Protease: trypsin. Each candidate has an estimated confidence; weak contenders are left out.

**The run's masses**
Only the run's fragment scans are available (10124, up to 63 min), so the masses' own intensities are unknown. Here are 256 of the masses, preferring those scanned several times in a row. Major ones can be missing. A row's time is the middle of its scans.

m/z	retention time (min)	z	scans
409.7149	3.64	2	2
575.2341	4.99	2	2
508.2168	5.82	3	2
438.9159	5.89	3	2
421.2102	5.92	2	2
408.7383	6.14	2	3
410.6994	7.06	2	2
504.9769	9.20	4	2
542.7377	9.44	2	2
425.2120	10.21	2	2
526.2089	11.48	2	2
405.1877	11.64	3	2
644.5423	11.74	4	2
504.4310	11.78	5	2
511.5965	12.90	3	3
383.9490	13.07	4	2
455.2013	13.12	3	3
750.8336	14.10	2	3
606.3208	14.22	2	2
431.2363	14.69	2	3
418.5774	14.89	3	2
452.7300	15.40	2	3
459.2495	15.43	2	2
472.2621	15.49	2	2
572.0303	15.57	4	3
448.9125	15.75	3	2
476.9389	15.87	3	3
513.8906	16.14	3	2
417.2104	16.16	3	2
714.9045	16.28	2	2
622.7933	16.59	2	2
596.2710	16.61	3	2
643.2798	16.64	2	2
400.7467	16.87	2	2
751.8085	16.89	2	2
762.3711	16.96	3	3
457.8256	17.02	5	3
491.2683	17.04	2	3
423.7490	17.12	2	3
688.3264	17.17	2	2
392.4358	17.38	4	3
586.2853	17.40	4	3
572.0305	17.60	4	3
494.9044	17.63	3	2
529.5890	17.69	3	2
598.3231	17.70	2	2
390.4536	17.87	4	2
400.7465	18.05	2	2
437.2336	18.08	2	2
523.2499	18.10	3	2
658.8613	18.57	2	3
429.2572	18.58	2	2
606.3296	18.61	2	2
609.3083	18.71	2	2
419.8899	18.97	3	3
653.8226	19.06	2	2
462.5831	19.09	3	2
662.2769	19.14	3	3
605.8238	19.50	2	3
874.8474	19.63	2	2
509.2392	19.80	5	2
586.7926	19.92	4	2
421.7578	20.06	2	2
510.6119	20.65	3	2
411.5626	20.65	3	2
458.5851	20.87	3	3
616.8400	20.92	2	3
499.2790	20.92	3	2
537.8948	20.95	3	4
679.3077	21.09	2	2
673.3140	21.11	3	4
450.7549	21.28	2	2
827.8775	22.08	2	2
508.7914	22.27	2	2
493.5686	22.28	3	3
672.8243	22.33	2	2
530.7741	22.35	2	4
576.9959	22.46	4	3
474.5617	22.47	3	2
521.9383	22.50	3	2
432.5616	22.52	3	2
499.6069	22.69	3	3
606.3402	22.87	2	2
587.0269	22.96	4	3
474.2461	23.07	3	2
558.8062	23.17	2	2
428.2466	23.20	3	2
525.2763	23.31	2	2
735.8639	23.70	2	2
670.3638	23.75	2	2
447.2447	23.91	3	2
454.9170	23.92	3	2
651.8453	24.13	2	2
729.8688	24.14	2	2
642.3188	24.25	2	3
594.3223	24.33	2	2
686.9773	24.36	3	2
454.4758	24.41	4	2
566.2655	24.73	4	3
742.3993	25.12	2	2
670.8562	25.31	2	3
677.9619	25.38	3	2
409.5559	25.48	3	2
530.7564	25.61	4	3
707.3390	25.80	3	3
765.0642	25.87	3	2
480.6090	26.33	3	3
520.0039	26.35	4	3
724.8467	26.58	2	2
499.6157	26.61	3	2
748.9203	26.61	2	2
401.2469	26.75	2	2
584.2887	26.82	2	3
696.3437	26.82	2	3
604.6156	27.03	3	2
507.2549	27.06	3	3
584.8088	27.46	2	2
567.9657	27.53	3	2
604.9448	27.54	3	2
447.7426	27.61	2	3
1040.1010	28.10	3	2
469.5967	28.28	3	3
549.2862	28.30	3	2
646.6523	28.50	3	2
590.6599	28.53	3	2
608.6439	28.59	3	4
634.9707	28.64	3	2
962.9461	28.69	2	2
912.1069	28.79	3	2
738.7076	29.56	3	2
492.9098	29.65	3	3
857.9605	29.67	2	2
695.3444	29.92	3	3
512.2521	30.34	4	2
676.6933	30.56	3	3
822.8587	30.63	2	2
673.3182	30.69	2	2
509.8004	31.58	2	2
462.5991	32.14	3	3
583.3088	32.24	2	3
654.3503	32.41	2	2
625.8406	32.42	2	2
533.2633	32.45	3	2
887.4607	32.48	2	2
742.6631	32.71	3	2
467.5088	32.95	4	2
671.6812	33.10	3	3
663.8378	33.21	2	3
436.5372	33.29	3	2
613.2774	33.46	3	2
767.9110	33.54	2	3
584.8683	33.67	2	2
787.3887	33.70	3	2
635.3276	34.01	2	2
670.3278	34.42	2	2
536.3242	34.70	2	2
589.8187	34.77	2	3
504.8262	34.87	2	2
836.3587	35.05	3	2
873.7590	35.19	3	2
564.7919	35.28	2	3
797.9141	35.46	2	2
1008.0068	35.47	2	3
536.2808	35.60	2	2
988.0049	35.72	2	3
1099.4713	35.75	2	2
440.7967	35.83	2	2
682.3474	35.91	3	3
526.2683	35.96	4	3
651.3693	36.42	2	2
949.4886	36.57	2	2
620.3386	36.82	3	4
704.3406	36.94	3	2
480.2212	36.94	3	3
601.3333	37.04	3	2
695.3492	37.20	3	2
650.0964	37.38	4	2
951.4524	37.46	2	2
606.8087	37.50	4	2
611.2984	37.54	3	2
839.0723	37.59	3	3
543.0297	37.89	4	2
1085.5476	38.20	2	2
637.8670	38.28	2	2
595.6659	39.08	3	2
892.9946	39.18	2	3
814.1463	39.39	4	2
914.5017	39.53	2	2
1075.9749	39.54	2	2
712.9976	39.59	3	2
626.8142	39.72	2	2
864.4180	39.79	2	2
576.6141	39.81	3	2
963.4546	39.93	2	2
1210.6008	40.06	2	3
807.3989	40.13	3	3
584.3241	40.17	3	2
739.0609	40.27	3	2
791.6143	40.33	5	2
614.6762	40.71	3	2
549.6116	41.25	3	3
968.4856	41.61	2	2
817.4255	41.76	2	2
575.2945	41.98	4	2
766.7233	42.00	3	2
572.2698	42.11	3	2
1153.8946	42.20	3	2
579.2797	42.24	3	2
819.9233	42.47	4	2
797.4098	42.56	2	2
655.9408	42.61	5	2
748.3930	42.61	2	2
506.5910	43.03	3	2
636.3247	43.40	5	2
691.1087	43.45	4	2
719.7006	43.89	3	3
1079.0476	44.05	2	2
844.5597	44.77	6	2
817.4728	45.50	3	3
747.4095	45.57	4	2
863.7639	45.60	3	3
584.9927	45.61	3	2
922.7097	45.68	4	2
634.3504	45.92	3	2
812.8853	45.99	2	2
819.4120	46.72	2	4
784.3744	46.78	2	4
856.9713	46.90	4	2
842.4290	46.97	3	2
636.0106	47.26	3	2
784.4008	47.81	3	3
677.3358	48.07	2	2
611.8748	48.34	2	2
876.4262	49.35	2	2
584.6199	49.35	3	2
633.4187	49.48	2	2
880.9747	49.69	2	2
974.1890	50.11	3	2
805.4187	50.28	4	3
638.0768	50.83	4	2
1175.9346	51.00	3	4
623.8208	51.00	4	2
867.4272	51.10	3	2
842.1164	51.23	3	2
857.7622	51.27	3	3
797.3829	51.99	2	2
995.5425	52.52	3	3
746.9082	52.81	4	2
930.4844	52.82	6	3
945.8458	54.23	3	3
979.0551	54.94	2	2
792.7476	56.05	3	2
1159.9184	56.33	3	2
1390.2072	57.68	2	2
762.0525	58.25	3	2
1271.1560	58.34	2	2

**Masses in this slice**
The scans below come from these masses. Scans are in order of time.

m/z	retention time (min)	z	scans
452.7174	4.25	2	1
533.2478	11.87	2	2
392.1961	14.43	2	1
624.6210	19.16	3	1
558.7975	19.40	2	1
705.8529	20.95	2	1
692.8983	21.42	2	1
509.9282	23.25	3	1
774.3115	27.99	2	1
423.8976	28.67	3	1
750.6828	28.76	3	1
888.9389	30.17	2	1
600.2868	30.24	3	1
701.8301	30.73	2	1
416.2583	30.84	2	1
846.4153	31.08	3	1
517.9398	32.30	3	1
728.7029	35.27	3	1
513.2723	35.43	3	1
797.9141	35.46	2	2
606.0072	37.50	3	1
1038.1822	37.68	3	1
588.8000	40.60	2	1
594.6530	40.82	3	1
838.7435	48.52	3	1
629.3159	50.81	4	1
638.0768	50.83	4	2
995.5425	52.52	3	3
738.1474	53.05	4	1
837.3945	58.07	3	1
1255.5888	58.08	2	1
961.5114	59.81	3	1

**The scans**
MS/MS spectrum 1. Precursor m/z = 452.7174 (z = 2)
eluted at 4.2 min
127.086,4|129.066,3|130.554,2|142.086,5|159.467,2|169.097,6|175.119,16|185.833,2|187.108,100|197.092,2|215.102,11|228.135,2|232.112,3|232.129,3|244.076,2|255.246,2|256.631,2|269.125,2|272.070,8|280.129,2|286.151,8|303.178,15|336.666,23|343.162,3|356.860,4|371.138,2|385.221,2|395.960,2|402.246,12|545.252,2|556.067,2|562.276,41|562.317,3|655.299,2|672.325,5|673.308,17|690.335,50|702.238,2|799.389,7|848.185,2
Potential peptides:
  DVQC[+57.0215]VQR, 99%
Peak identities:
175.12 → y1
303.18 → y2
402.25 → y3
562.28 → y4
690.34 → y5
215.10 → b2
343.16 → b3
286.15 → y2-17
385.22 → y3-17
545.25 → y4-17
673.31 → y5-17
197.09 → b2-18
187.11 → a2
228.14 → int. VQ

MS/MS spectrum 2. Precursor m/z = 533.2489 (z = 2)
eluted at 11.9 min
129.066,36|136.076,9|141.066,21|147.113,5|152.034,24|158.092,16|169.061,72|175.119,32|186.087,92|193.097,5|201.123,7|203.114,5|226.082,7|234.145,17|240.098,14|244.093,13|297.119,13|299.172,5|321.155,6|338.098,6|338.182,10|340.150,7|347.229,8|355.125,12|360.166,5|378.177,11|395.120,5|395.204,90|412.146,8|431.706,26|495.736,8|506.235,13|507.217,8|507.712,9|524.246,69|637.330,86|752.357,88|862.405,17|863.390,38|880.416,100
Potential peptides:
  GQQDLEGYR, 99%
Peak identities:
175.12 → y1
338.18 → y2
395.20 → y3
524.25 → y4
637.33 → y5
752.36 → y6
880.42 → y7
186.09 → b2
321.16 → y2-17
378.18 → y3-17
506.24 → y4-18
507.22 → y4-17
862.41 → y7-18
863.39 → y7-17
431.71 → y7-18(2+)
495.74 → y8-18(2+)
169.06 → b2-17
297.12 → b3-17
412.15 → b4-17
158.09 → a2
244.09 → int. QD
136.08 → imm(Y)

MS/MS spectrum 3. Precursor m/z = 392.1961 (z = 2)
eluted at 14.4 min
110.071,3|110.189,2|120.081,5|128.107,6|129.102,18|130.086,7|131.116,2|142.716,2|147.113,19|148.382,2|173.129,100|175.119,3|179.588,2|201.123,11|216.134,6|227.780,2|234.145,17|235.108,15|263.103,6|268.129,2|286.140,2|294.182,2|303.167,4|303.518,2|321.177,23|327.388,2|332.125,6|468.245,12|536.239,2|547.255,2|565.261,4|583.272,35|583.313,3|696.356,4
Potential peptides:
  SLDFSSK, 99%
Peak identities:
147.11 → y1
234.15 → y2
321.18 → y3
468.25 → y4
583.27 → y5
696.36 → y6
201.12 → b2
129.10 → y1-18
130.09 → y1-17
216.13 → y2-18
303.17 → y3-18
565.26 → y5-18
173.13 → a2
235.11 → int. FS
263.10 → int. DF
120.08 → imm(F)

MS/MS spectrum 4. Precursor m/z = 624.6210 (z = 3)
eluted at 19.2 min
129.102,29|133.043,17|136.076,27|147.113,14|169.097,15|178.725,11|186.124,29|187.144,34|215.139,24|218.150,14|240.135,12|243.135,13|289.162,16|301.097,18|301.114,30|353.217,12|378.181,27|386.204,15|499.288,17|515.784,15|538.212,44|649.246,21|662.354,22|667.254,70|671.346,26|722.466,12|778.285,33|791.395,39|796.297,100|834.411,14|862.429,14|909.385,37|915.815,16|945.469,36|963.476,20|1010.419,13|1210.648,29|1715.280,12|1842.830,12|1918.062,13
Potential peptides:
  [+57.0215]-LAKEYEATLEEC[+57.0215]C[+57.0215]AK, 45%
  LAK[+57.0215]EYEATLEEC[+57.0215]C[+57.0215]AK, 15%
  LAKE[+57.0215]YEATLEEC[+57.0215]C[+57.0215]AK, 10%
Peak identities for the first candidate:
147.11 → y1
218.15 → y2
378.18 → y3
538.21 → y4
667.25 → y5
796.30 → y6
909.39 → y7
499.29 → b4
662.35 → b5
791.40 → b6
862.43 → b7
963.48 → b8
129.10 → y1-18
649.25 → y5-18
778.29 → y6-18
353.22 → b3-17
945.47 → b8-18
187.14 → int. TL-28
215.14 → int. TL
243.14 → int. LE
133.04 → imm(C(cam))
136.08 → imm(Y)

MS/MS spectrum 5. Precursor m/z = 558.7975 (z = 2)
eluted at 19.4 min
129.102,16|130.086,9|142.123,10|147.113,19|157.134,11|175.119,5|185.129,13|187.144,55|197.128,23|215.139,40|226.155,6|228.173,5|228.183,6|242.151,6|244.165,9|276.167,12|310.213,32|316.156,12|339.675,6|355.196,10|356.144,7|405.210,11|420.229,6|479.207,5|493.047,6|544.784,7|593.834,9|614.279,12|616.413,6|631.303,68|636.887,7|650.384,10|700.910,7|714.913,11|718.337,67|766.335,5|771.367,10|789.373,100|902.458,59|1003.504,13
Potential peptides:
  LTLASPEETR, 99%
Peak identities:
175.12 → y1
276.17 → y2
405.21 → y3
631.30 → y5
316.16 → y5(2+)
718.34 → y6
789.37 → y7
902.46 → y8
1003.50 → y9
215.14 → b2
614.28 → y5-17
771.37 → y7-18
197.13 → b2-18
310.21 → b3-18
187.14 → a2
157.13 → int. LA-28
185.13 → int. LA
356.14 → int. PEE

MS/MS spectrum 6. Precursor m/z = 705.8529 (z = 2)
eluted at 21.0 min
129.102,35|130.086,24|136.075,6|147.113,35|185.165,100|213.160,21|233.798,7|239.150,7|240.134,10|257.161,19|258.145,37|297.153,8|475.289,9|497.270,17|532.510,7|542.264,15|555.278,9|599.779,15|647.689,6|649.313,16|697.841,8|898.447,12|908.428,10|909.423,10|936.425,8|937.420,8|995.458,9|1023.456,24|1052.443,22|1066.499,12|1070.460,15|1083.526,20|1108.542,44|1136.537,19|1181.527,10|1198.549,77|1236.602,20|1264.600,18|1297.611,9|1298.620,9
Potential peptides: no peptide assigned

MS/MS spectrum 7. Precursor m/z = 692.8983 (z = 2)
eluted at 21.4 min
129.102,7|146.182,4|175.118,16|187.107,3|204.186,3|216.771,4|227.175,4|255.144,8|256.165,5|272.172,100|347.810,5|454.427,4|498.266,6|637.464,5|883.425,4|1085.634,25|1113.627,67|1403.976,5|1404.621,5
Potential peptides: no peptide assigned

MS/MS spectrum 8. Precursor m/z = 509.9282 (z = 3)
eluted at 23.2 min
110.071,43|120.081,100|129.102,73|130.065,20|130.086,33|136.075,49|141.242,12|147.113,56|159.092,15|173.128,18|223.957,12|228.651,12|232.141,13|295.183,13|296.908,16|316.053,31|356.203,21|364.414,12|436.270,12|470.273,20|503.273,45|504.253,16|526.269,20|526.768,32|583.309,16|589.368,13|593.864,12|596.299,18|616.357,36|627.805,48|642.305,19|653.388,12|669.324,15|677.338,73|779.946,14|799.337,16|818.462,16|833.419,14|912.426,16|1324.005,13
Potential peptides:
  RAQFILQGDAC[+57.0215]VK with a sodium ion in place of a proton (+21.982 Da); the site is not settled, 90%
Peak identities:
147.11 → y1
799.34 → y7
912.43 → y8
356.20 → b3
503.27 → b4
616.36 → b5
526.27 → b9(2+)
129.10 → y1-18
130.09 → y1-17
642.31 → y11-17(2+)
677.34 → y12-18(2+)
504.25 → prec-17(3+)
120.08 → imm(F)

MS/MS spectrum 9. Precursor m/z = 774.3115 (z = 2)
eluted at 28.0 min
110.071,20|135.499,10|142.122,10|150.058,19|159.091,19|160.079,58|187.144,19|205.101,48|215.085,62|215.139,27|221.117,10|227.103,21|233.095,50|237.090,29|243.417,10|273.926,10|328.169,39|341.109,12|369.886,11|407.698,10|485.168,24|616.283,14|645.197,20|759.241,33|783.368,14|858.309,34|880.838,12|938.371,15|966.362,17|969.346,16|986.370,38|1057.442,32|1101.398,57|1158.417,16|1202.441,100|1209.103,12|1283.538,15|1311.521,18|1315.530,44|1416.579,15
Potential peptides:
  MTITDQVNC[+57.0215]PESM + a sodium ion in place of a proton (+21.982 Da) (site open), 90%
Peak identities:
150.06 → y1
237.09 → y2
485.17 → y4
645.20 → y5
759.24 → y6
858.31 → y7
986.37 → y8
1101.40 → y9
1202.44 → y10
1315.53 → y11
1416.58 → y12
233.10 → b2
1311.52 → b11
969.35 → y8-17
215.09 → b2-18
328.17 → b3-18
205.10 → a2
1283.54 → a11
187.14 → int. TI-28
215.14 → int. TI

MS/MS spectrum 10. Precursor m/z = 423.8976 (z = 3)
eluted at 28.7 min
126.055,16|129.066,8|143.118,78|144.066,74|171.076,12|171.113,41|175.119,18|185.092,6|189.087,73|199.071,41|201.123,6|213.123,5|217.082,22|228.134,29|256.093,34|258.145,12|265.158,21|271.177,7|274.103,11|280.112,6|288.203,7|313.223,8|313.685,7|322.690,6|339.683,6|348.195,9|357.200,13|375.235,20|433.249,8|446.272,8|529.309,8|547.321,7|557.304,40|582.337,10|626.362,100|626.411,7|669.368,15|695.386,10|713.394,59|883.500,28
Potential peptides: no confident match

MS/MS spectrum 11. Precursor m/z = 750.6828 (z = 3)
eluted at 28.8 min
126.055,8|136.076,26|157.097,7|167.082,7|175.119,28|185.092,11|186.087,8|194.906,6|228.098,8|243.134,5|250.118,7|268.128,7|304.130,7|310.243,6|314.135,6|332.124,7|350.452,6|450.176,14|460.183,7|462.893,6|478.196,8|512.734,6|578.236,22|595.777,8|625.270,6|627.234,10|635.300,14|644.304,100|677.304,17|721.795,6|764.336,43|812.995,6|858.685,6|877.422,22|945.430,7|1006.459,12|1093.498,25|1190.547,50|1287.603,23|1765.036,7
Potential peptides:
  QGYELSPSTPPSELSVQC[+57.0215]DR, 99%
Peak identities:
175.12 → y1
450.18 → y3
578.24 → y4
677.30 → y5
764.34 → y6
877.42 → y7
1006.46 → y8
1093.50 → y9
1190.55 → y10
595.78 → y10(2+)
1287.60 → y11
644.30 → y11(2+)
186.09 → b2
478.20 → b4
635.30 → y11-18(2+)
332.12 → b3-17
460.18 → b4-18
945.43 → b9-18
157.10 → int. SP-28
167.08 → int. SP-18
185.09 → int. SP
243.13 → int. EL
314.14 → int. PSE
136.08 → imm(Y)

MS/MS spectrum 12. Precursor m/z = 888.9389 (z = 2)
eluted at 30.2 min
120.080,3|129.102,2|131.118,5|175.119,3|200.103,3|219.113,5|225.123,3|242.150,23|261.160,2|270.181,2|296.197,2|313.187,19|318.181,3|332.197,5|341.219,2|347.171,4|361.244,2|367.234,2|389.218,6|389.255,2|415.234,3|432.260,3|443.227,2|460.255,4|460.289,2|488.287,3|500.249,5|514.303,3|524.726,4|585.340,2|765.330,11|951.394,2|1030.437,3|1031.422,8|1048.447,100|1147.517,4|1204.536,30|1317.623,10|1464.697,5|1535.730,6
Potential peptides:
  LQAFLGVPGEGQGC[+57.0215]TSR, 99%
Peak identities:
175.12 → y1
765.33 → y7
951.39 → y9
1048.45 → y10
524.73 → y10(2+)
1147.52 → y11
1204.54 → y12
1317.62 → y13
1464.70 → y14
1535.73 → y15
242.15 → b2
313.19 → b3
460.26 → b4
1030.44 → y10-18
1031.42 → y10-17
225.12 → b2-17
443.23 → b4-17
432.26 → a4
200.10 → int. QA
219.11 → int. AF
261.16 → int. FL
270.18 → int. LGV
318.18 → int. FLG
332.20 → int. AFL
347.17 → int. QAF
367.23 → int. LGVP
389.22 → int. AFLG
120.08 → imm(F)

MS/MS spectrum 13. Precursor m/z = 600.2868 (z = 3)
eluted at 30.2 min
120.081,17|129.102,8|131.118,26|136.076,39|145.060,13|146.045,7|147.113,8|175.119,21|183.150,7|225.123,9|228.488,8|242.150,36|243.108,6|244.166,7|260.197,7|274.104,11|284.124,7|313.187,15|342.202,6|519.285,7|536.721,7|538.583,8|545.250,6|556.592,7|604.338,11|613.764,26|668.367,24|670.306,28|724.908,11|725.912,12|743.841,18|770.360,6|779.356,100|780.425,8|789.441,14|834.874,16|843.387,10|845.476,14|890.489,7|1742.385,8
Potential peptides:
  LQAFLGVPGEGQGC[+57.0215]TSR + a sodium ion in place of a proton (+21.982 Da) (site open), 40%
Peak identities:
175.12 → y1
613.76 → y12(2+)
670.31 → y13(2+)
743.84 → y14(2+)
779.36 → y15(2+)
843.39 → y16(2+)
242.15 → b2
313.19 → b3
770.36 → y15-18(2+)
834.87 → y16-17(2+)
225.12 → b2-17
243.11 → int. GQG
120.08 → imm(F)

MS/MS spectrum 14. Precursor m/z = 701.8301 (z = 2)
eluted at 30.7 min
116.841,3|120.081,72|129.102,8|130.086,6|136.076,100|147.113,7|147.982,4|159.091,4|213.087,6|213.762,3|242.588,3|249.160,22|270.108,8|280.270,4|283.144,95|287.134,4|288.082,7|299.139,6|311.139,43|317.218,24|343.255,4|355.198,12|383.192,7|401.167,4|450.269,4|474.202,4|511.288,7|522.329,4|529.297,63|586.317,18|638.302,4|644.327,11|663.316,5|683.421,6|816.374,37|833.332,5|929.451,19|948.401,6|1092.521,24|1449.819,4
Potential peptides:
  FYYID[+57.0215]DPDGLK, 75%
Peak identities:
147.11 → y1
317.22 → y3
529.30 → y5
644.33 → y6
816.37 → y7
929.45 → y8
1092.52 → y9
311.14 → b2
474.20 → b3
129.10 → y1-18
130.09 → y1-17
511.29 → y5-18
283.14 → a2
213.09 → int. DP
270.11 → int. PDG
288.08 → int. D[+57.0215]D
383.19 → int. PDGL
401.17 → int. ID[+57.0215]D
120.08 → imm(F)
136.08 → imm(Y)

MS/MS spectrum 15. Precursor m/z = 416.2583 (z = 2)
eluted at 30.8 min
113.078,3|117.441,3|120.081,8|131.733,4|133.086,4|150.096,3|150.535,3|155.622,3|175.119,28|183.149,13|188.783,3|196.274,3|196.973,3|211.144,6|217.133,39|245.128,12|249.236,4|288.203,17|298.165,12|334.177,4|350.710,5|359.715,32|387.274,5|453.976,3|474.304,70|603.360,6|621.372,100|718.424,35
Potential peptides:
  LPFSVIR, 99%
Peak identities:
175.12 → y1
288.20 → y2
387.27 → y3
474.30 → y4
621.37 → y5
718.42 → y6
359.72 → y6(2+)
211.14 → b2
603.36 → y5-18
350.71 → y6-18(2+)
183.15 → a2
217.13 → int. PF-28
245.13 → int. PF
334.18 → int. FSV
120.08 → imm(F)

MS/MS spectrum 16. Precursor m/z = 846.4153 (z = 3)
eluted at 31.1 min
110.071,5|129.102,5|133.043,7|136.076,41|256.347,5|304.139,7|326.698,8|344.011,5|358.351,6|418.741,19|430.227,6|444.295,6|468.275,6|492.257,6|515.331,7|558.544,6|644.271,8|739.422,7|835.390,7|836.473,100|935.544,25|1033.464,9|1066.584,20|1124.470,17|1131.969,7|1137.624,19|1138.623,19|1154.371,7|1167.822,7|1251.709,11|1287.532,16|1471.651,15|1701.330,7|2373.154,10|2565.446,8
Potential peptides:
  KSVDNYQEC[+57.0215]YLAMVPSHAVVAR, 99%
Peak identities:
444.30 → y4
515.33 → y5
326.70 → y6(2+)
739.42 → y7
836.47 → y8
418.74 → y8(2+)
935.54 → y9
468.28 → y9(2+)
1066.58 → y10
1137.62 → y11
430.23 → b4
835.39 → b7
1124.47 → b9
1287.53 → b10
644.27 → b10(2+)
1471.65 → b12
492.26 → int. PSHAV
110.07 → imm(H)
133.04 → imm(C(cam))
136.08 → imm(Y)
1138.62 → y11 M+1

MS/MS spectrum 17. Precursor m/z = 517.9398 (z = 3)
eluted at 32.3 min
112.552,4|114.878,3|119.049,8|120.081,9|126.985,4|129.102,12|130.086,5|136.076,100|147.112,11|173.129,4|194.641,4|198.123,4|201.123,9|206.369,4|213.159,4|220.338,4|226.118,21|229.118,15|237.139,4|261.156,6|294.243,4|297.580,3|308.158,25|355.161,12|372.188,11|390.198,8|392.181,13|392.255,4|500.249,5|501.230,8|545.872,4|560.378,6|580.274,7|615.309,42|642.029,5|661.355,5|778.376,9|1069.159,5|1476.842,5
Potential peptides:
  VEYVIGLYPQENK, 99%
Peak identities:
147.11 → y1
261.16 → y2
390.20 → y3
615.31 → y5
308.16 → y5(2+)
778.38 → y6
229.12 → b2
392.18 → b3
661.36 → b6
129.10 → y1-18
130.09 → y1-17
372.19 → y3-18
500.25 → y4-18
501.23 → y4-17
201.12 → a2
198.12 → int. PQ-28
213.16 → int. VI
226.12 → int. PQ
355.16 → int. PQE
136.08 → imm(Y)

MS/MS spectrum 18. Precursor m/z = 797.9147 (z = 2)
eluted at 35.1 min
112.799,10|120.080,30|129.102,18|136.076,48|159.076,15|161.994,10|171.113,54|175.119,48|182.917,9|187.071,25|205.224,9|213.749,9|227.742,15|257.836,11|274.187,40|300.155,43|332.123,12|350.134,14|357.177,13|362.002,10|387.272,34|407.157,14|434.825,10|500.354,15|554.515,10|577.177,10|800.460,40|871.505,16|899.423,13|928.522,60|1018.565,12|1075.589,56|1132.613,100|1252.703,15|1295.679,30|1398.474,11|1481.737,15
Potential peptides:
  LGEYGFQNE[+57.0215]LIVR, 75%
Peak identities:
175.12 → y1
274.19 → y2
387.27 → y3
500.35 → y4
800.46 → y6
928.52 → y7
1075.59 → y8
1132.61 → y9
1295.68 → y10
1481.74 → y12
171.11 → b2
300.16 → b3
159.08 → int. GE-28
187.07 → int. GE
332.12 → int. GEY-18
350.13 → int. GEY
407.16 → int. GEYG
120.08 → imm(F)
136.08 → imm(Y)

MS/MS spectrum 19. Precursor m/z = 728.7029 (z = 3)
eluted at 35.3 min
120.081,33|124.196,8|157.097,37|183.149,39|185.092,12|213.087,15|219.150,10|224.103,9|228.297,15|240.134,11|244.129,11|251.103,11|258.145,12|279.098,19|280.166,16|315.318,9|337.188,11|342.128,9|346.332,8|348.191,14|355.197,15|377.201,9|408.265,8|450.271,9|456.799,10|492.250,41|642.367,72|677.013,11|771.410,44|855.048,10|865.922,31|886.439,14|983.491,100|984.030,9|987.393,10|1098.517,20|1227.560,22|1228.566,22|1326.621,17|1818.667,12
Potential peptides:
  VGSPLGSLFVEDPDEPQNRK, 99%
Peak identities:
642.37 → y5
771.41 → y6
886.44 → y7
983.49 → y8
492.25 → y8(2+)
1098.52 → y9
1227.56 → y10
1326.62 → y11
865.92 → y15(2+)
157.10 → b2
244.13 → b3
377.20 → y6-18(2+)
185.09 → int. SP
213.09 → int. DP
240.13 → int. LGS-18
258.15 → int. LGS
342.13 → int. EDP
348.19 → int. SLF
355.20 → int. GSPL
120.08 → imm(F)
1228.57 → y10 M+1

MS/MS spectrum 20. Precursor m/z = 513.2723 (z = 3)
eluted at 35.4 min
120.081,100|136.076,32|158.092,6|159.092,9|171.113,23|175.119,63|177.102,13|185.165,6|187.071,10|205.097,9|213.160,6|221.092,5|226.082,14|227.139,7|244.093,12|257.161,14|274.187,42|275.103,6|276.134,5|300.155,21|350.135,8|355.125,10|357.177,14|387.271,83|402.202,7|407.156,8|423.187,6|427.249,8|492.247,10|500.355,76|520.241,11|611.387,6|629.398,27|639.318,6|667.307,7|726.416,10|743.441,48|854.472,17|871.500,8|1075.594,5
Potential peptides:
  LGEYGFQNELIVR, 99%
Peak identities:
175.12 → y1
274.19 → y2
387.27 → y3
500.36 → y4
629.40 → y5
743.44 → y6
871.50 → y7
1075.59 → y9
171.11 → b2
300.16 → b3
520.24 → b5
667.31 → b6
158.09 → y1-17
257.16 → y2-17
611.39 → y5-18
726.42 → y6-17
854.47 → y7-17
427.25 → y7-18(2+)
492.25 → a5
639.32 → a6
177.10 → int. GF-28
185.17 → int. IV-28
187.07 → int. GE
205.10 → int. GF
213.16 → int. IV
221.09 → int. YG
226.08 → int. NE-18
244.09 → int. NE
276.13 → int. FQ
350.14 → int. GEY
357.18 → int. NEL
407.16 → int. GEYG
120.08 → imm(F)
136.08 → imm(Y)

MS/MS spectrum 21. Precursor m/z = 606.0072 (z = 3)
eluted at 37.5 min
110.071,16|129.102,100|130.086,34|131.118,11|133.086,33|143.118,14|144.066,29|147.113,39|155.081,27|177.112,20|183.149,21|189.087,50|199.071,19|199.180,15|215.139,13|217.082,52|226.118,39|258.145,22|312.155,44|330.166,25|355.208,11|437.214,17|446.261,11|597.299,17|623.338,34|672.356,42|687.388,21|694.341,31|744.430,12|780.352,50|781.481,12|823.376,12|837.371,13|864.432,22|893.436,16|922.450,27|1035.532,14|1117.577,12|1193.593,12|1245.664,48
Potential peptides:
  DTIIKPLLVEPEGLEK, carrying a sodium ion in place of a proton (+21.982 Da) at an undetermined site, 90%
Peak identities:
147.11 → y1
446.26 → y4
672.36 → y6
823.38 → y7
922.45 → y8
1035.53 → y9
1245.66 → y11
623.34 → y11(2+)
687.39 → y12(2+)
217.08 → b2
330.17 → b3
781.48 → b7
129.10 → y1-18
130.09 → y1-17
258.15 → y2-18
199.07 → b2-18
312.16 → b3-18
189.09 → a2
215.14 → int. TI

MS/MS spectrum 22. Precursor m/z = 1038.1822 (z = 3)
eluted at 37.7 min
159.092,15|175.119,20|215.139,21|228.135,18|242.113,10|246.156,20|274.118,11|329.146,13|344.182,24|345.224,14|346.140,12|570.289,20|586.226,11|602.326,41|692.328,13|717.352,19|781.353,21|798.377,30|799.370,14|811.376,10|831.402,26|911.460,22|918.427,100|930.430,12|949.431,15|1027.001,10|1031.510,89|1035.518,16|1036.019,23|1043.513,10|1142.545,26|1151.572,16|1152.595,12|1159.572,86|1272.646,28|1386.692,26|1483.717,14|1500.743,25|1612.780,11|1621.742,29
Potential peptides:
  ISWNSEVQVPSGSLQNNIQLSNDQEVAR, 90%
Peak identities:
175.12 → y1
246.16 → y2
345.22 → y3
602.33 → y5
717.35 → y6
831.40 → y7
918.43 → y8
1031.51 → y9
1159.57 → y10
1272.65 → y11
1386.69 → y12
1500.74 → y13
1035.52 → y19(2+)
1043.51 → b9
1612.78 → b15
1142.55 → y10-17
1483.72 → y13-17
1027.00 → y19-17(2+)
798.38 → b7-18
799.37 → b7-17
228.14 → int. VQ
242.11 → int. PSG
274.12 → int. SW
329.15 → int. PSGS
570.29 → int. PSGSLQ
159.09 → imm(W)
1036.02 → y19(2+) M+1

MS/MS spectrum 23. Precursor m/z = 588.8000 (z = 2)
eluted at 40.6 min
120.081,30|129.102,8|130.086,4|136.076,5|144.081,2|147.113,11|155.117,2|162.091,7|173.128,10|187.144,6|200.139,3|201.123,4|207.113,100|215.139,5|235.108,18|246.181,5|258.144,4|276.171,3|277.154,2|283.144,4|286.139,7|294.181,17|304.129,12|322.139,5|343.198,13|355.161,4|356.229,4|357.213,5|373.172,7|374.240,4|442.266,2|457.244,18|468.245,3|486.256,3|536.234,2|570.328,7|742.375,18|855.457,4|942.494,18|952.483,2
Potential peptides:
  SFSLGDIYFK, 99%
Peak identities:
147.11 → y1
294.18 → y2
457.24 → y3
570.33 → y4
742.38 → y6
855.46 → y7
942.49 → y8
235.11 → b2
322.14 → b3
129.10 → y1-18
130.09 → y1-17
276.17 → y2-18
277.15 → y2-17
304.13 → b3-18
207.11 → a2
173.13 → int. SL-28
201.12 → int. SL
258.14 → int. SLG
286.14 → int. LGD
373.17 → int. SLGD
120.08 → imm(F)
136.08 → imm(Y)

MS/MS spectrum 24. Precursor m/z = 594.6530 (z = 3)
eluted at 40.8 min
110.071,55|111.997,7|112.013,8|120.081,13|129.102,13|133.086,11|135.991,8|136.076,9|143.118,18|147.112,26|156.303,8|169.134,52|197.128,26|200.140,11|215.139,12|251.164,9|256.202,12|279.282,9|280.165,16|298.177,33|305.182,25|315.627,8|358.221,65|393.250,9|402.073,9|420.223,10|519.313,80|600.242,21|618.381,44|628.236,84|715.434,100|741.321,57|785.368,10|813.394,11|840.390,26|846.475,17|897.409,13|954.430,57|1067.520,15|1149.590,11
Potential peptides:
  [+26.0157]-DSFDHLVGGIPVTLSAK, 70%
Peak identities:
147.11 → y1
305.18 → y3
519.31 → y5
618.38 → y6
715.43 → y7
358.22 → y7(2+)
628.24 → b5
741.32 → b6
840.39 → b7
897.41 → b8
954.43 → b9
1067.52 → b10
129.10 → y1-18
200.14 → y2-18
600.24 → a5
169.13 → int. PV-28
197.13 → int. PV
215.14 → int. TL
280.17 → int. PVT-18
298.18 → int. PVT
110.07 → imm(H)
120.08 → imm(F)

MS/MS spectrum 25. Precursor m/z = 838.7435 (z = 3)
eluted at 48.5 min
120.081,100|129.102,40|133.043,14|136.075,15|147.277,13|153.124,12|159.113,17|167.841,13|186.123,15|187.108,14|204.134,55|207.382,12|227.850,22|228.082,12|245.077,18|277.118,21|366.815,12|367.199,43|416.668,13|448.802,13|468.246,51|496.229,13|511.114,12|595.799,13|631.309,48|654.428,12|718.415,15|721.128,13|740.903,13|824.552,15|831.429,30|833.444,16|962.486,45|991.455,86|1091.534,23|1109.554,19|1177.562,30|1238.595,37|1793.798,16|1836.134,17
Potential peptides:
  KISFLEDEFEVSVC[+57.0215]SLYTYGK, 99%
Peak identities:
204.13 → y2
367.20 → y3
468.25 → y4
631.31 → y5
831.43 → y7
991.46 → y8
496.23 → y8(2+)
1177.56 → y10
718.42 → b6
833.44 → b7
962.49 → b8
1109.55 → b9
1238.60 → b10
129.10 → y1-18
186.12 → y2-18
187.11 → y2-17
1091.53 → b9-18
245.08 → int. ED
277.12 → int. EF
120.08 → imm(F)
133.04 → imm(C(cam))
136.08 → imm(Y)

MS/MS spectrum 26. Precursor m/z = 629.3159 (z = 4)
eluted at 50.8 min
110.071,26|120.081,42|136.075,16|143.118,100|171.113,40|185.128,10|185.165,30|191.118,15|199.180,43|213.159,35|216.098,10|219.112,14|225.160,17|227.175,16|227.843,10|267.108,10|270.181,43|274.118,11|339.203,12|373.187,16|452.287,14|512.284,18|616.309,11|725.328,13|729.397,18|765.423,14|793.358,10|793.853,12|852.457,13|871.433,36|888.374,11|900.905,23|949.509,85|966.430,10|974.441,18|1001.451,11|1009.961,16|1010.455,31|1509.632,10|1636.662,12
Potential peptides:
  GLVLIAFSQYLQQC[+57.0215]PFDEHVK with a sodium ion in place of a proton (+21.982 Da); the site is not settled, 40%
Peak identities:
512.28 → y4
793.36 → y12(2+)
900.91 → y14(2+)
974.44 → y15(2+)
1009.96 → y16(2+)
171.11 → b2
270.18 → b3
1001.45 → y16-17(2+)
143.12 → a2
185.13 → int. IA
185.17 → int. LV-28
191.12 → int. AF-28
199.18 → int. LI-28
213.16 → int. LV
216.10 → int. SQ
219.11 → int. AF
227.18 → int. LI
267.11 → int. EH
110.07 → imm(H)
120.08 → imm(F)
136.08 → imm(Y)
793.85 → y12(2+) M+1
1010.46 → y16(2+) M+1

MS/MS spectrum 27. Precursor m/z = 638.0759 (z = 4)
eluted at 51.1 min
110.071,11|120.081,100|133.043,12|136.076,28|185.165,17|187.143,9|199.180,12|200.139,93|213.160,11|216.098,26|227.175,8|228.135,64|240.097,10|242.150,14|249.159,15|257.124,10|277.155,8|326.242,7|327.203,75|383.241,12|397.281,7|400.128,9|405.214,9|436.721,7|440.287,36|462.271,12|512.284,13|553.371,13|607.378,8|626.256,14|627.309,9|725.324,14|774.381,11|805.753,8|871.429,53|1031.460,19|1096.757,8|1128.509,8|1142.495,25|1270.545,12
Potential peptides:
  [+57.0215]-GLVLIAFSQYLQQC[+57.0215]PFDEHVK, 75%
Peak identities:
383.24 → y3
512.28 → y4
627.31 → y5
774.38 → y6
871.43 → y7
1031.46 → y8
228.14 → b2
327.20 → b3
440.29 → b4
553.37 → b5
1142.50 → y9-17
1270.55 → y10-17
200.14 → a2
185.17 → int. LV-28
199.18 → int. LI-28
213.16 → int. LV
216.10 → int. SQ
227.18 → int. LI
242.15 → int. LQ
249.16 → int. YL-28
257.12 → int. QQ
277.16 → int. YL
326.24 → int. LVL
397.28 → int. VLIA
405.21 → int. QYL
626.26 → int. PFDEH
725.32 → int. PFDEHV
110.07 → imm(H)
120.08 → imm(F)
133.04 → imm(C(cam))
136.08 → imm(Y)

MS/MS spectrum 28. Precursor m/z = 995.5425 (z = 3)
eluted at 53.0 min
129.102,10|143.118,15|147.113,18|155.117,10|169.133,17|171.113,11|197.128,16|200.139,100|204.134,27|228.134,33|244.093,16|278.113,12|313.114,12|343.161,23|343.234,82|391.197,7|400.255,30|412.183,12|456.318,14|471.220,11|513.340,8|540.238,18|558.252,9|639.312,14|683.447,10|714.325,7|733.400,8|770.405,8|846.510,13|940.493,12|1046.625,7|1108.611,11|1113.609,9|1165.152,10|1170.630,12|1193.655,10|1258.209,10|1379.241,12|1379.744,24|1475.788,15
Potential peptides:
  [+57.0215]-AVDQSVLLMRPEAELSAATVYNLLPVK, 35%
Peak identities:
147.11 → y1
343.23 → y3
456.32 → y4
683.45 → y6
846.51 → y7
1046.63 → y9
1379.24 → y25(2+)
228.13 → b2
343.16 → b3
471.22 → b4
558.25 → b5
770.41 → b7
1170.63 → b10
129.10 → y1-18
540.24 → b5-18
639.31 → b6-18
200.14 → a2
169.13 → int. PV-28
197.13 → int. PV
244.09 → int. DQ
278.11 → int. YN
391.20 → int. YNL
1379.74 → y25(2+) M+1

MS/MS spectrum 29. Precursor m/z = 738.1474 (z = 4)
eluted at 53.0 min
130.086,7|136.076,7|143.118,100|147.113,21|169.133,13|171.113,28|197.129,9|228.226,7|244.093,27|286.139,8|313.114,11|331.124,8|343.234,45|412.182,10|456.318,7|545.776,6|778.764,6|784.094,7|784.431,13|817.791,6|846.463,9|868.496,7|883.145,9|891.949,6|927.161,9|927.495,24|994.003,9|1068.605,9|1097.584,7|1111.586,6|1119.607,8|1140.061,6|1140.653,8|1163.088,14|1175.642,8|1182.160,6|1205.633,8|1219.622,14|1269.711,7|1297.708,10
Potential peptides: none found

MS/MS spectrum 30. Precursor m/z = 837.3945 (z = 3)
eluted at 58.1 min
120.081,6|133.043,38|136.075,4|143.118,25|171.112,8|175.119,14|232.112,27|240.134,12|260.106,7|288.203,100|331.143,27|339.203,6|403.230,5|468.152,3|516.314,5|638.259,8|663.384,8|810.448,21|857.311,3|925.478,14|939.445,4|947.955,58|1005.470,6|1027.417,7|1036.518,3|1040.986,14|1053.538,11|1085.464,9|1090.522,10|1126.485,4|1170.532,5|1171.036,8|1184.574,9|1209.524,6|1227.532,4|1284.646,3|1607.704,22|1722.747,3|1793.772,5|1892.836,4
Potential peptides:
  GIC[+57.0215]VADPYEVTVMQDFFIDLR and a sodium ion in place of a proton (+21.982 Da), position not fixed by the fragments, 90%
Peak identities:
175.12 → y1
288.20 → y2
403.23 → y3
516.31 → y4
663.38 → y5
810.45 → y6
925.48 → y7
1053.54 → y8
1184.57 → y9
1005.47 → y16(2+)
1040.99 → y17(2+)
1090.52 → y18(2+)
1170.53 → y19(2+)
171.11 → b2
331.14 → b3
638.26 → b6
1027.42 → b9
1126.49 → b10
1227.53 → b11
1036.52 → y8-17
1209.52 → b11-18
143.12 → a2
232.11 → int. C[+57.0215]V-28
260.11 → int. C[+57.0215]V
468.15 → int. C[+57.0215]VAD[+21.9819]
120.08 → imm(F)
133.04 → imm(C(cam))
136.08 → imm(Y)
1171.04 → y19(2+) M+1

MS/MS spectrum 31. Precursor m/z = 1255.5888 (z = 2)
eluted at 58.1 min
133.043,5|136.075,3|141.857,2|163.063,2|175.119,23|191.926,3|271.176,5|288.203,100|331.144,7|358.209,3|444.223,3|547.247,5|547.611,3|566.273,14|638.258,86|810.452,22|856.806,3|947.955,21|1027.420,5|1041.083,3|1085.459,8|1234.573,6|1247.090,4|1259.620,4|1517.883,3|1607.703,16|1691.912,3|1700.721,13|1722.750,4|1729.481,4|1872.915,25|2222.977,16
Potential peptides:
  GIC[+57.0215]VADPYEVTVMQDFFIDLR plus a sodium ion in place of a proton (+21.982 Da), site not determined, 40%
Peak identities:
175.12 → y1
288.20 → y2
810.45 → y6
1872.92 → y15
331.14 → b3
638.26 → b6
1027.42 → b9
1700.72 → b15
2222.98 → b19
271.18 → y2-17
133.04 → imm(C(cam))
136.08 → imm(Y)

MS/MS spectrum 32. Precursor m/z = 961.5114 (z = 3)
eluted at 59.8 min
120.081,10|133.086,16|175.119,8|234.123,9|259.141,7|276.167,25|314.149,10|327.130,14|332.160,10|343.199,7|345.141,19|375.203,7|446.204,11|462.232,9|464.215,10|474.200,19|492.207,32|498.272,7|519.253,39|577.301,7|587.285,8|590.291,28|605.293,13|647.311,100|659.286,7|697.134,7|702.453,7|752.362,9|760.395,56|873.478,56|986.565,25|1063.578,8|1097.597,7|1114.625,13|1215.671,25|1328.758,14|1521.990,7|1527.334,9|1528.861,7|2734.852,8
Potential peptides:
  ETNFIFSPFSIASLLTQILLGAGGETR, 99%
Peak identities:
175.12 → y1
276.17 → y2
462.23 → y4
519.25 → y5
590.29 → y6
647.31 → y7
760.40 → y8
873.48 → y9
986.57 → y10
1114.63 → y11
1215.67 → y12
1328.76 → y13
1528.86 → y15
345.14 → b3
492.21 → b4
605.29 → b5
752.36 → b6
259.14 → y2-17
1097.60 → y11-17
327.13 → b3-18
474.20 → b4-18
587.29 → b5-18
464.22 → a4
577.30 → a5
314.15 → int. FSP-18
332.16 → int. FSP
343.20 → int. LTQ
375.20 → int. NFI
120.08 → imm(F)

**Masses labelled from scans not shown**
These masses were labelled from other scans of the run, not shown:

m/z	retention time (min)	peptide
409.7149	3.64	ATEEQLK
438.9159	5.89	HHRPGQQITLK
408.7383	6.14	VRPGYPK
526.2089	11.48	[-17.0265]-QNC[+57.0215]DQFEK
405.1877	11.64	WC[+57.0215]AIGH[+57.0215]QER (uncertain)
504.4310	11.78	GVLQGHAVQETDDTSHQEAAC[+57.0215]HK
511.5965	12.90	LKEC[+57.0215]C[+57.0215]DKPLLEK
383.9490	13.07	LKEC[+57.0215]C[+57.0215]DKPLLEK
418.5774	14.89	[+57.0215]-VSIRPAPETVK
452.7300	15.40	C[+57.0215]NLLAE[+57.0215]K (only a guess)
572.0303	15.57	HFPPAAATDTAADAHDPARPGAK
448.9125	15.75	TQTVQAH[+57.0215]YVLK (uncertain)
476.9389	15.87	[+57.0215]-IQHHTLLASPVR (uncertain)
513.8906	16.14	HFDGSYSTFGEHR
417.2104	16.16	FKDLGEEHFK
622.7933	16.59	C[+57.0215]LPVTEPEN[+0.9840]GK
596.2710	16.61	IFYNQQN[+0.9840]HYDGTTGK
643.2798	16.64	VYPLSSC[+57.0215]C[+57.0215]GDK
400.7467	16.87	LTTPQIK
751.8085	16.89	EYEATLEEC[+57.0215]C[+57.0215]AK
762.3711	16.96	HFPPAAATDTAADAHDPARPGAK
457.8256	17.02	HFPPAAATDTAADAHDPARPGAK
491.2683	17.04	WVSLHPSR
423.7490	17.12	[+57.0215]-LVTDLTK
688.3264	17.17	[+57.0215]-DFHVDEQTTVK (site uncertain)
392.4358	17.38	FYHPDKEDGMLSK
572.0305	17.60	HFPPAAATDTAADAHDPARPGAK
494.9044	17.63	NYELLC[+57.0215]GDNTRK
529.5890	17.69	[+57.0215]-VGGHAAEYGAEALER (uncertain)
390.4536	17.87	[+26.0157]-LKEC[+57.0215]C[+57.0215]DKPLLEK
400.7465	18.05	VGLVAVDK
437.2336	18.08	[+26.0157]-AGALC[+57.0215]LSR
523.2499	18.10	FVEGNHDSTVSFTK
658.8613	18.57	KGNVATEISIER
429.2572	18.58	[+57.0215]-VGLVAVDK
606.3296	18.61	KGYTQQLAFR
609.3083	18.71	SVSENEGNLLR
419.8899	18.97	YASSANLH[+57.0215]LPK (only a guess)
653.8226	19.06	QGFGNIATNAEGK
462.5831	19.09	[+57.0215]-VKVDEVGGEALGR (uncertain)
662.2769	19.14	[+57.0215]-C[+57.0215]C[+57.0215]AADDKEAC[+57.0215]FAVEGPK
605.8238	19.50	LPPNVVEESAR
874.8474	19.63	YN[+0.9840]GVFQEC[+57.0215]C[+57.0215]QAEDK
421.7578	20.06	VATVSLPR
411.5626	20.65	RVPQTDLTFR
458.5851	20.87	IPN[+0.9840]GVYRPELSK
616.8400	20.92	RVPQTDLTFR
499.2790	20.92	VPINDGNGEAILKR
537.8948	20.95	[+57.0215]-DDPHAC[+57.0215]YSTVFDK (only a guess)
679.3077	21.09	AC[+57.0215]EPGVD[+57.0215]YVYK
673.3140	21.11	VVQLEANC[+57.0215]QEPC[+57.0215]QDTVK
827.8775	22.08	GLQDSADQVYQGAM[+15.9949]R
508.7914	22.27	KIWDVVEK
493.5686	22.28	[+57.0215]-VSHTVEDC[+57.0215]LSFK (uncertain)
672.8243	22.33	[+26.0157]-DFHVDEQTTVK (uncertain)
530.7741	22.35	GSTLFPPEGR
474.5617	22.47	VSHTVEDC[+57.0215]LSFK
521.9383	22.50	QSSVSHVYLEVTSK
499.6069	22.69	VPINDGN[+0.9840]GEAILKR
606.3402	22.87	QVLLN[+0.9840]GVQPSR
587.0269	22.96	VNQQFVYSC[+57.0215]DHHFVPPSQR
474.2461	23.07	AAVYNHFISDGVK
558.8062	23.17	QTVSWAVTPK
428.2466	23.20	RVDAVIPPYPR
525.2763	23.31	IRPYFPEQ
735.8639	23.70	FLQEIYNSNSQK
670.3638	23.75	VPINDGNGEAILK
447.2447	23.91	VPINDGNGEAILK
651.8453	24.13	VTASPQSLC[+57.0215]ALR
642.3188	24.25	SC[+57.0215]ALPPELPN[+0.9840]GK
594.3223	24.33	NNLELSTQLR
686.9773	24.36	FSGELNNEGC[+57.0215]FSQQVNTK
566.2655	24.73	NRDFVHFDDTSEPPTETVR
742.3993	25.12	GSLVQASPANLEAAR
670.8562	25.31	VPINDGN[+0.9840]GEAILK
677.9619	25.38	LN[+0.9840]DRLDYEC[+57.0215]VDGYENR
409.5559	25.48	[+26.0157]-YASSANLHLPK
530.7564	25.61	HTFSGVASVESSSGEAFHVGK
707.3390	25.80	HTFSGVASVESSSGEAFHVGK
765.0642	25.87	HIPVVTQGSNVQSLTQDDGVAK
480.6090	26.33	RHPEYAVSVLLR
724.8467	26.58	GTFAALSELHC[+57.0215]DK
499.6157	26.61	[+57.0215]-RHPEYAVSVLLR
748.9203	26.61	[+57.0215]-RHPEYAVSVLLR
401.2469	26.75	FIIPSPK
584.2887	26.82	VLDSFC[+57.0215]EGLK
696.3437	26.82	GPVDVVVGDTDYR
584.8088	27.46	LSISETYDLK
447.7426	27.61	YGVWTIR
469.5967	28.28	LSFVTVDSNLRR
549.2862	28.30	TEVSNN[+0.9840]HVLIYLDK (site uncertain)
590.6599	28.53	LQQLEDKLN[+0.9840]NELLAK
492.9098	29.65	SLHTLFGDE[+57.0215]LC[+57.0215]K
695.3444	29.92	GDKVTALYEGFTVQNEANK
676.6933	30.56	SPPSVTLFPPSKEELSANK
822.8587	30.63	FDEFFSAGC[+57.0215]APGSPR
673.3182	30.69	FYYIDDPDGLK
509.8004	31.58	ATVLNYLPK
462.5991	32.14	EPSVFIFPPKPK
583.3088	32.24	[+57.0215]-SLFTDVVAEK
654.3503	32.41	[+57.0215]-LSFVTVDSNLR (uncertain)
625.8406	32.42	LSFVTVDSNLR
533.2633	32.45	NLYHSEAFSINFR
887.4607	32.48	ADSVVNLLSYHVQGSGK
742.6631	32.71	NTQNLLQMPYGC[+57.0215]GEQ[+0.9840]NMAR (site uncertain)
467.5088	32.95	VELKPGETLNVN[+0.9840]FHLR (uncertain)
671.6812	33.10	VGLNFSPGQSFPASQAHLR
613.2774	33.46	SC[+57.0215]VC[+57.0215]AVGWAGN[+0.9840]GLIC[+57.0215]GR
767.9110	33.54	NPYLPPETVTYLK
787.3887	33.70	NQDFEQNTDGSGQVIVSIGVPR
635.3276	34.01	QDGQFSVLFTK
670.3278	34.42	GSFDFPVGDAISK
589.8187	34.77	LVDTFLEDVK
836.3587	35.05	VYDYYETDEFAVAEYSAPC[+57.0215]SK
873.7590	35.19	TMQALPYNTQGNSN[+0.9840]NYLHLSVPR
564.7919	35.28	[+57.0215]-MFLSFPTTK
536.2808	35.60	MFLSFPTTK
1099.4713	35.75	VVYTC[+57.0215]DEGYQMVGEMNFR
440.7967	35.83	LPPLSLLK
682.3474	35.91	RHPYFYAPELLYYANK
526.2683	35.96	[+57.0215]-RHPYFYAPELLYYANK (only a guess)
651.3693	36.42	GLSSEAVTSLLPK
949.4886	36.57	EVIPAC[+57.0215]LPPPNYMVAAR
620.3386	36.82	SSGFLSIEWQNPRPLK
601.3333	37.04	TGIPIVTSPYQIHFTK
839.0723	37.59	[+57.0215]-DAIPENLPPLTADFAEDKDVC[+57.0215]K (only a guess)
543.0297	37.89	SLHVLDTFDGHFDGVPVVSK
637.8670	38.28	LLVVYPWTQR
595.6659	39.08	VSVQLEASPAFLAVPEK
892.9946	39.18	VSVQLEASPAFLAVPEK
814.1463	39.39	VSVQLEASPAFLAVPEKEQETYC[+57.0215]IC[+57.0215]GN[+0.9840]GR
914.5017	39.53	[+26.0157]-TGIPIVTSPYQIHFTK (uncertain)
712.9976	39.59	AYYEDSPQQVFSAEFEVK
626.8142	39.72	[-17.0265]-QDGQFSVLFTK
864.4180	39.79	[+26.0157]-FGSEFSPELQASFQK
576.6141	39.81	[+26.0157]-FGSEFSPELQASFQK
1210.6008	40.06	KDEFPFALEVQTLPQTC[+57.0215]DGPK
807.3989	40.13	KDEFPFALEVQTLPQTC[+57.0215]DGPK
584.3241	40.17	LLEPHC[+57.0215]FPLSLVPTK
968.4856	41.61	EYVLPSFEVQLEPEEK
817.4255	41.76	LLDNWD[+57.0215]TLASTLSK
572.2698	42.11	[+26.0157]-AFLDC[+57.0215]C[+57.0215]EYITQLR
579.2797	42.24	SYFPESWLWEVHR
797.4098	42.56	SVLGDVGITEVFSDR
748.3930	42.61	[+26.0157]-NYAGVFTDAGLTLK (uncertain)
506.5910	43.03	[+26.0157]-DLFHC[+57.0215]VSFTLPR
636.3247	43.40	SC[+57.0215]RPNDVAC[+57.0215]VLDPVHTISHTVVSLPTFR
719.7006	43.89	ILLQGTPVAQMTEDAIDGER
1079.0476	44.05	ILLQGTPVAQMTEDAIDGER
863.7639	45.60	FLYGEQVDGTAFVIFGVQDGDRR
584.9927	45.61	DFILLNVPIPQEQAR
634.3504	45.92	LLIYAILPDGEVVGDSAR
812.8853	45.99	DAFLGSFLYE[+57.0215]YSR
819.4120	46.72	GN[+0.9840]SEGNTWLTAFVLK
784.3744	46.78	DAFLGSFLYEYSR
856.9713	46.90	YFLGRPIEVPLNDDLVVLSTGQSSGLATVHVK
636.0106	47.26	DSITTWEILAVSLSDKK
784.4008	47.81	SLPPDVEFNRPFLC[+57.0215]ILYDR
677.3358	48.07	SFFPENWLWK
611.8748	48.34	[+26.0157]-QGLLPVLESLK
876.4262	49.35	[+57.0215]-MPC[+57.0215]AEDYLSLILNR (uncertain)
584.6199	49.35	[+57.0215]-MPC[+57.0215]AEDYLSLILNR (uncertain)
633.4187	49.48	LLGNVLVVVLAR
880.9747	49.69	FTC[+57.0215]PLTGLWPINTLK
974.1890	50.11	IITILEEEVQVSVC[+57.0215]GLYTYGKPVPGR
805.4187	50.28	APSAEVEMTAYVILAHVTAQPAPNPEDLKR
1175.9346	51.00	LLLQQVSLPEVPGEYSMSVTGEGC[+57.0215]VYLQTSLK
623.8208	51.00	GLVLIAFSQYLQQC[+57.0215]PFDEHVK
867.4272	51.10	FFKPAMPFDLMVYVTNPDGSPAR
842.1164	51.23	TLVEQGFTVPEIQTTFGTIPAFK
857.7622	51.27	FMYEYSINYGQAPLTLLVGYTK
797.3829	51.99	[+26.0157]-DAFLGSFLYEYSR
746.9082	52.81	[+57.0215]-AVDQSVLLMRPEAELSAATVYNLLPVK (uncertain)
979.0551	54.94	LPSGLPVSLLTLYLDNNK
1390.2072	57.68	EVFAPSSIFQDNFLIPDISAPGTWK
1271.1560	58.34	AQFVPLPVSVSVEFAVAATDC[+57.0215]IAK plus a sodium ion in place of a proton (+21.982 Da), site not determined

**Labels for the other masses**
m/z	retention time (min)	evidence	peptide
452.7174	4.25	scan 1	DVQC[+57.0215]VQR
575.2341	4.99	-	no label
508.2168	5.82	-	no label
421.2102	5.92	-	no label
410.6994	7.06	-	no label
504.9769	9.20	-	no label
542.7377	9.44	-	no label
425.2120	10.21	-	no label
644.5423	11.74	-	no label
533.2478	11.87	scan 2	GQQDLEGYR
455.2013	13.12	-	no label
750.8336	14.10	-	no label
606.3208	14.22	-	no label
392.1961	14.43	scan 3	SLDFSSK
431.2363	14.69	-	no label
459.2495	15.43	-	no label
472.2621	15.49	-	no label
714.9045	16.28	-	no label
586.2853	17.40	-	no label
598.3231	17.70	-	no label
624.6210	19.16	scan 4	[+57.0215]-LAKEYEATLEEC[+57.0215]C[+57.0215]AK (only a guess)
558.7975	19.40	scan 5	LTLASPEETR
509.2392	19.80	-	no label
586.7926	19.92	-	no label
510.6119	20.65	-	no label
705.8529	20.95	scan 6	no label
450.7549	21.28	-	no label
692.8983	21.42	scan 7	no label
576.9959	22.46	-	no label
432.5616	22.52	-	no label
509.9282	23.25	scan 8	RAQFILQGDAC[+57.0215]VK with a sodium ion in place of a proton (+21.982 Da) (unlocalised)
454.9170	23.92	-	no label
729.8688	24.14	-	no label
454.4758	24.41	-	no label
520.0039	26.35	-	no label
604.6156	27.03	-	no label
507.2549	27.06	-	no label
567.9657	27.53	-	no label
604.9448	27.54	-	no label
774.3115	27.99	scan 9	MTITDQVNC[+57.0215]PESM, carrying a sodium ion in place of a proton (+21.982 Da) at an undetermined site
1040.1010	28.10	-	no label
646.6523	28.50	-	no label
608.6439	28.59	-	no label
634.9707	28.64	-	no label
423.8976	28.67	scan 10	no label
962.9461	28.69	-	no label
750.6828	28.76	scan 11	QGYELSPSTPPSELSVQC[+57.0215]DR
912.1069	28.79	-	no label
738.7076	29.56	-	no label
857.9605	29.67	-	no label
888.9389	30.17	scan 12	LQAFLGVPGEGQGC[+57.0215]TSR
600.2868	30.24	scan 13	LQAFLGVPGEGQGC[+57.0215]TSR with a sodium ion in place of a proton (+21.982 Da); the site is not settled (only a guess)
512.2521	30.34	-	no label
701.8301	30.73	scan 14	FYYID[+57.0215]DPDGLK (uncertain)
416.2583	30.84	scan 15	LPFSVIR
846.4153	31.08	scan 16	KSVDNYQEC[+57.0215]YLAMVPSHAVVAR
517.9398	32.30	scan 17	VEYVIGLYPQENK
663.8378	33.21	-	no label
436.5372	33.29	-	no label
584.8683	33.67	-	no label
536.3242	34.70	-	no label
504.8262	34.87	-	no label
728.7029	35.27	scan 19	VGSPLGSLFVEDPDEPQNRK
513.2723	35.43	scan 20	LGEYGFQNELIVR
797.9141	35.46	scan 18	LGEYGFQNE[+57.0215]LIVR (uncertain)
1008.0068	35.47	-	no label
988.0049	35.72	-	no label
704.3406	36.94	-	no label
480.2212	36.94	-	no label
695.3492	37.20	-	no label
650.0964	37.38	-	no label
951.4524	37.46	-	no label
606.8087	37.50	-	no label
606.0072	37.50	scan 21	DTIIKPLLVEPEGLEK with a sodium ion in place of a proton (+21.982 Da); the site is not settled
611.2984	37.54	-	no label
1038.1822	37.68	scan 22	ISWNSEVQVPSGSLQNNIQLSNDQEVAR
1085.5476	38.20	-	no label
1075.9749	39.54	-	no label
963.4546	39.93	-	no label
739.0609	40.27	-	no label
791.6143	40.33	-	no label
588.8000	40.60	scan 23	SFSLGDIYFK
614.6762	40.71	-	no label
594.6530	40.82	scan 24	[+26.0157]-DSFDHLVGGIPVTLSAK (uncertain)
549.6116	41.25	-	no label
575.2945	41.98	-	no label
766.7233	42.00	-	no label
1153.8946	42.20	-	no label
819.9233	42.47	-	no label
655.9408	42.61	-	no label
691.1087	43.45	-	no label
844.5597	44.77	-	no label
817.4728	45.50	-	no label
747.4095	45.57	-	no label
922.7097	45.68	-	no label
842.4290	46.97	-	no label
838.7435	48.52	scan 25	KISFLEDEFEVSVC[+57.0215]SLYTYGK
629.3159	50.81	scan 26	GLVLIAFSQYLQQC[+57.0215]PFDEHVK with a sodium ion in place of a proton (+21.982 Da) (unlocalised) (only a guess)
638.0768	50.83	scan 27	[+57.0215]-GLVLIAFSQYLQQC[+57.0215]PFDEHVK (uncertain)
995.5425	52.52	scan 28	[+57.0215]-AVDQSVLLMRPEAELSAATVYNLLPVK (only a guess)
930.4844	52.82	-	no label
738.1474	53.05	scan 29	no label
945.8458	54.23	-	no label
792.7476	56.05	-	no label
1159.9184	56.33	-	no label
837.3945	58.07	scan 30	GIC[+57.0215]VADPYEVTVMQDFFIDLR + a sodium ion in place of a proton (+21.982 Da) (site open)
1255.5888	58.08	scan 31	GIC[+57.0215]VADPYEVTVMQDFFIDLR + a sodium ion in place of a proton (+21.982 Da) (site open) (only a guess)
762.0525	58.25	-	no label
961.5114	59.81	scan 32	ETNFIFSPFSIASLLTQILLGAGGETR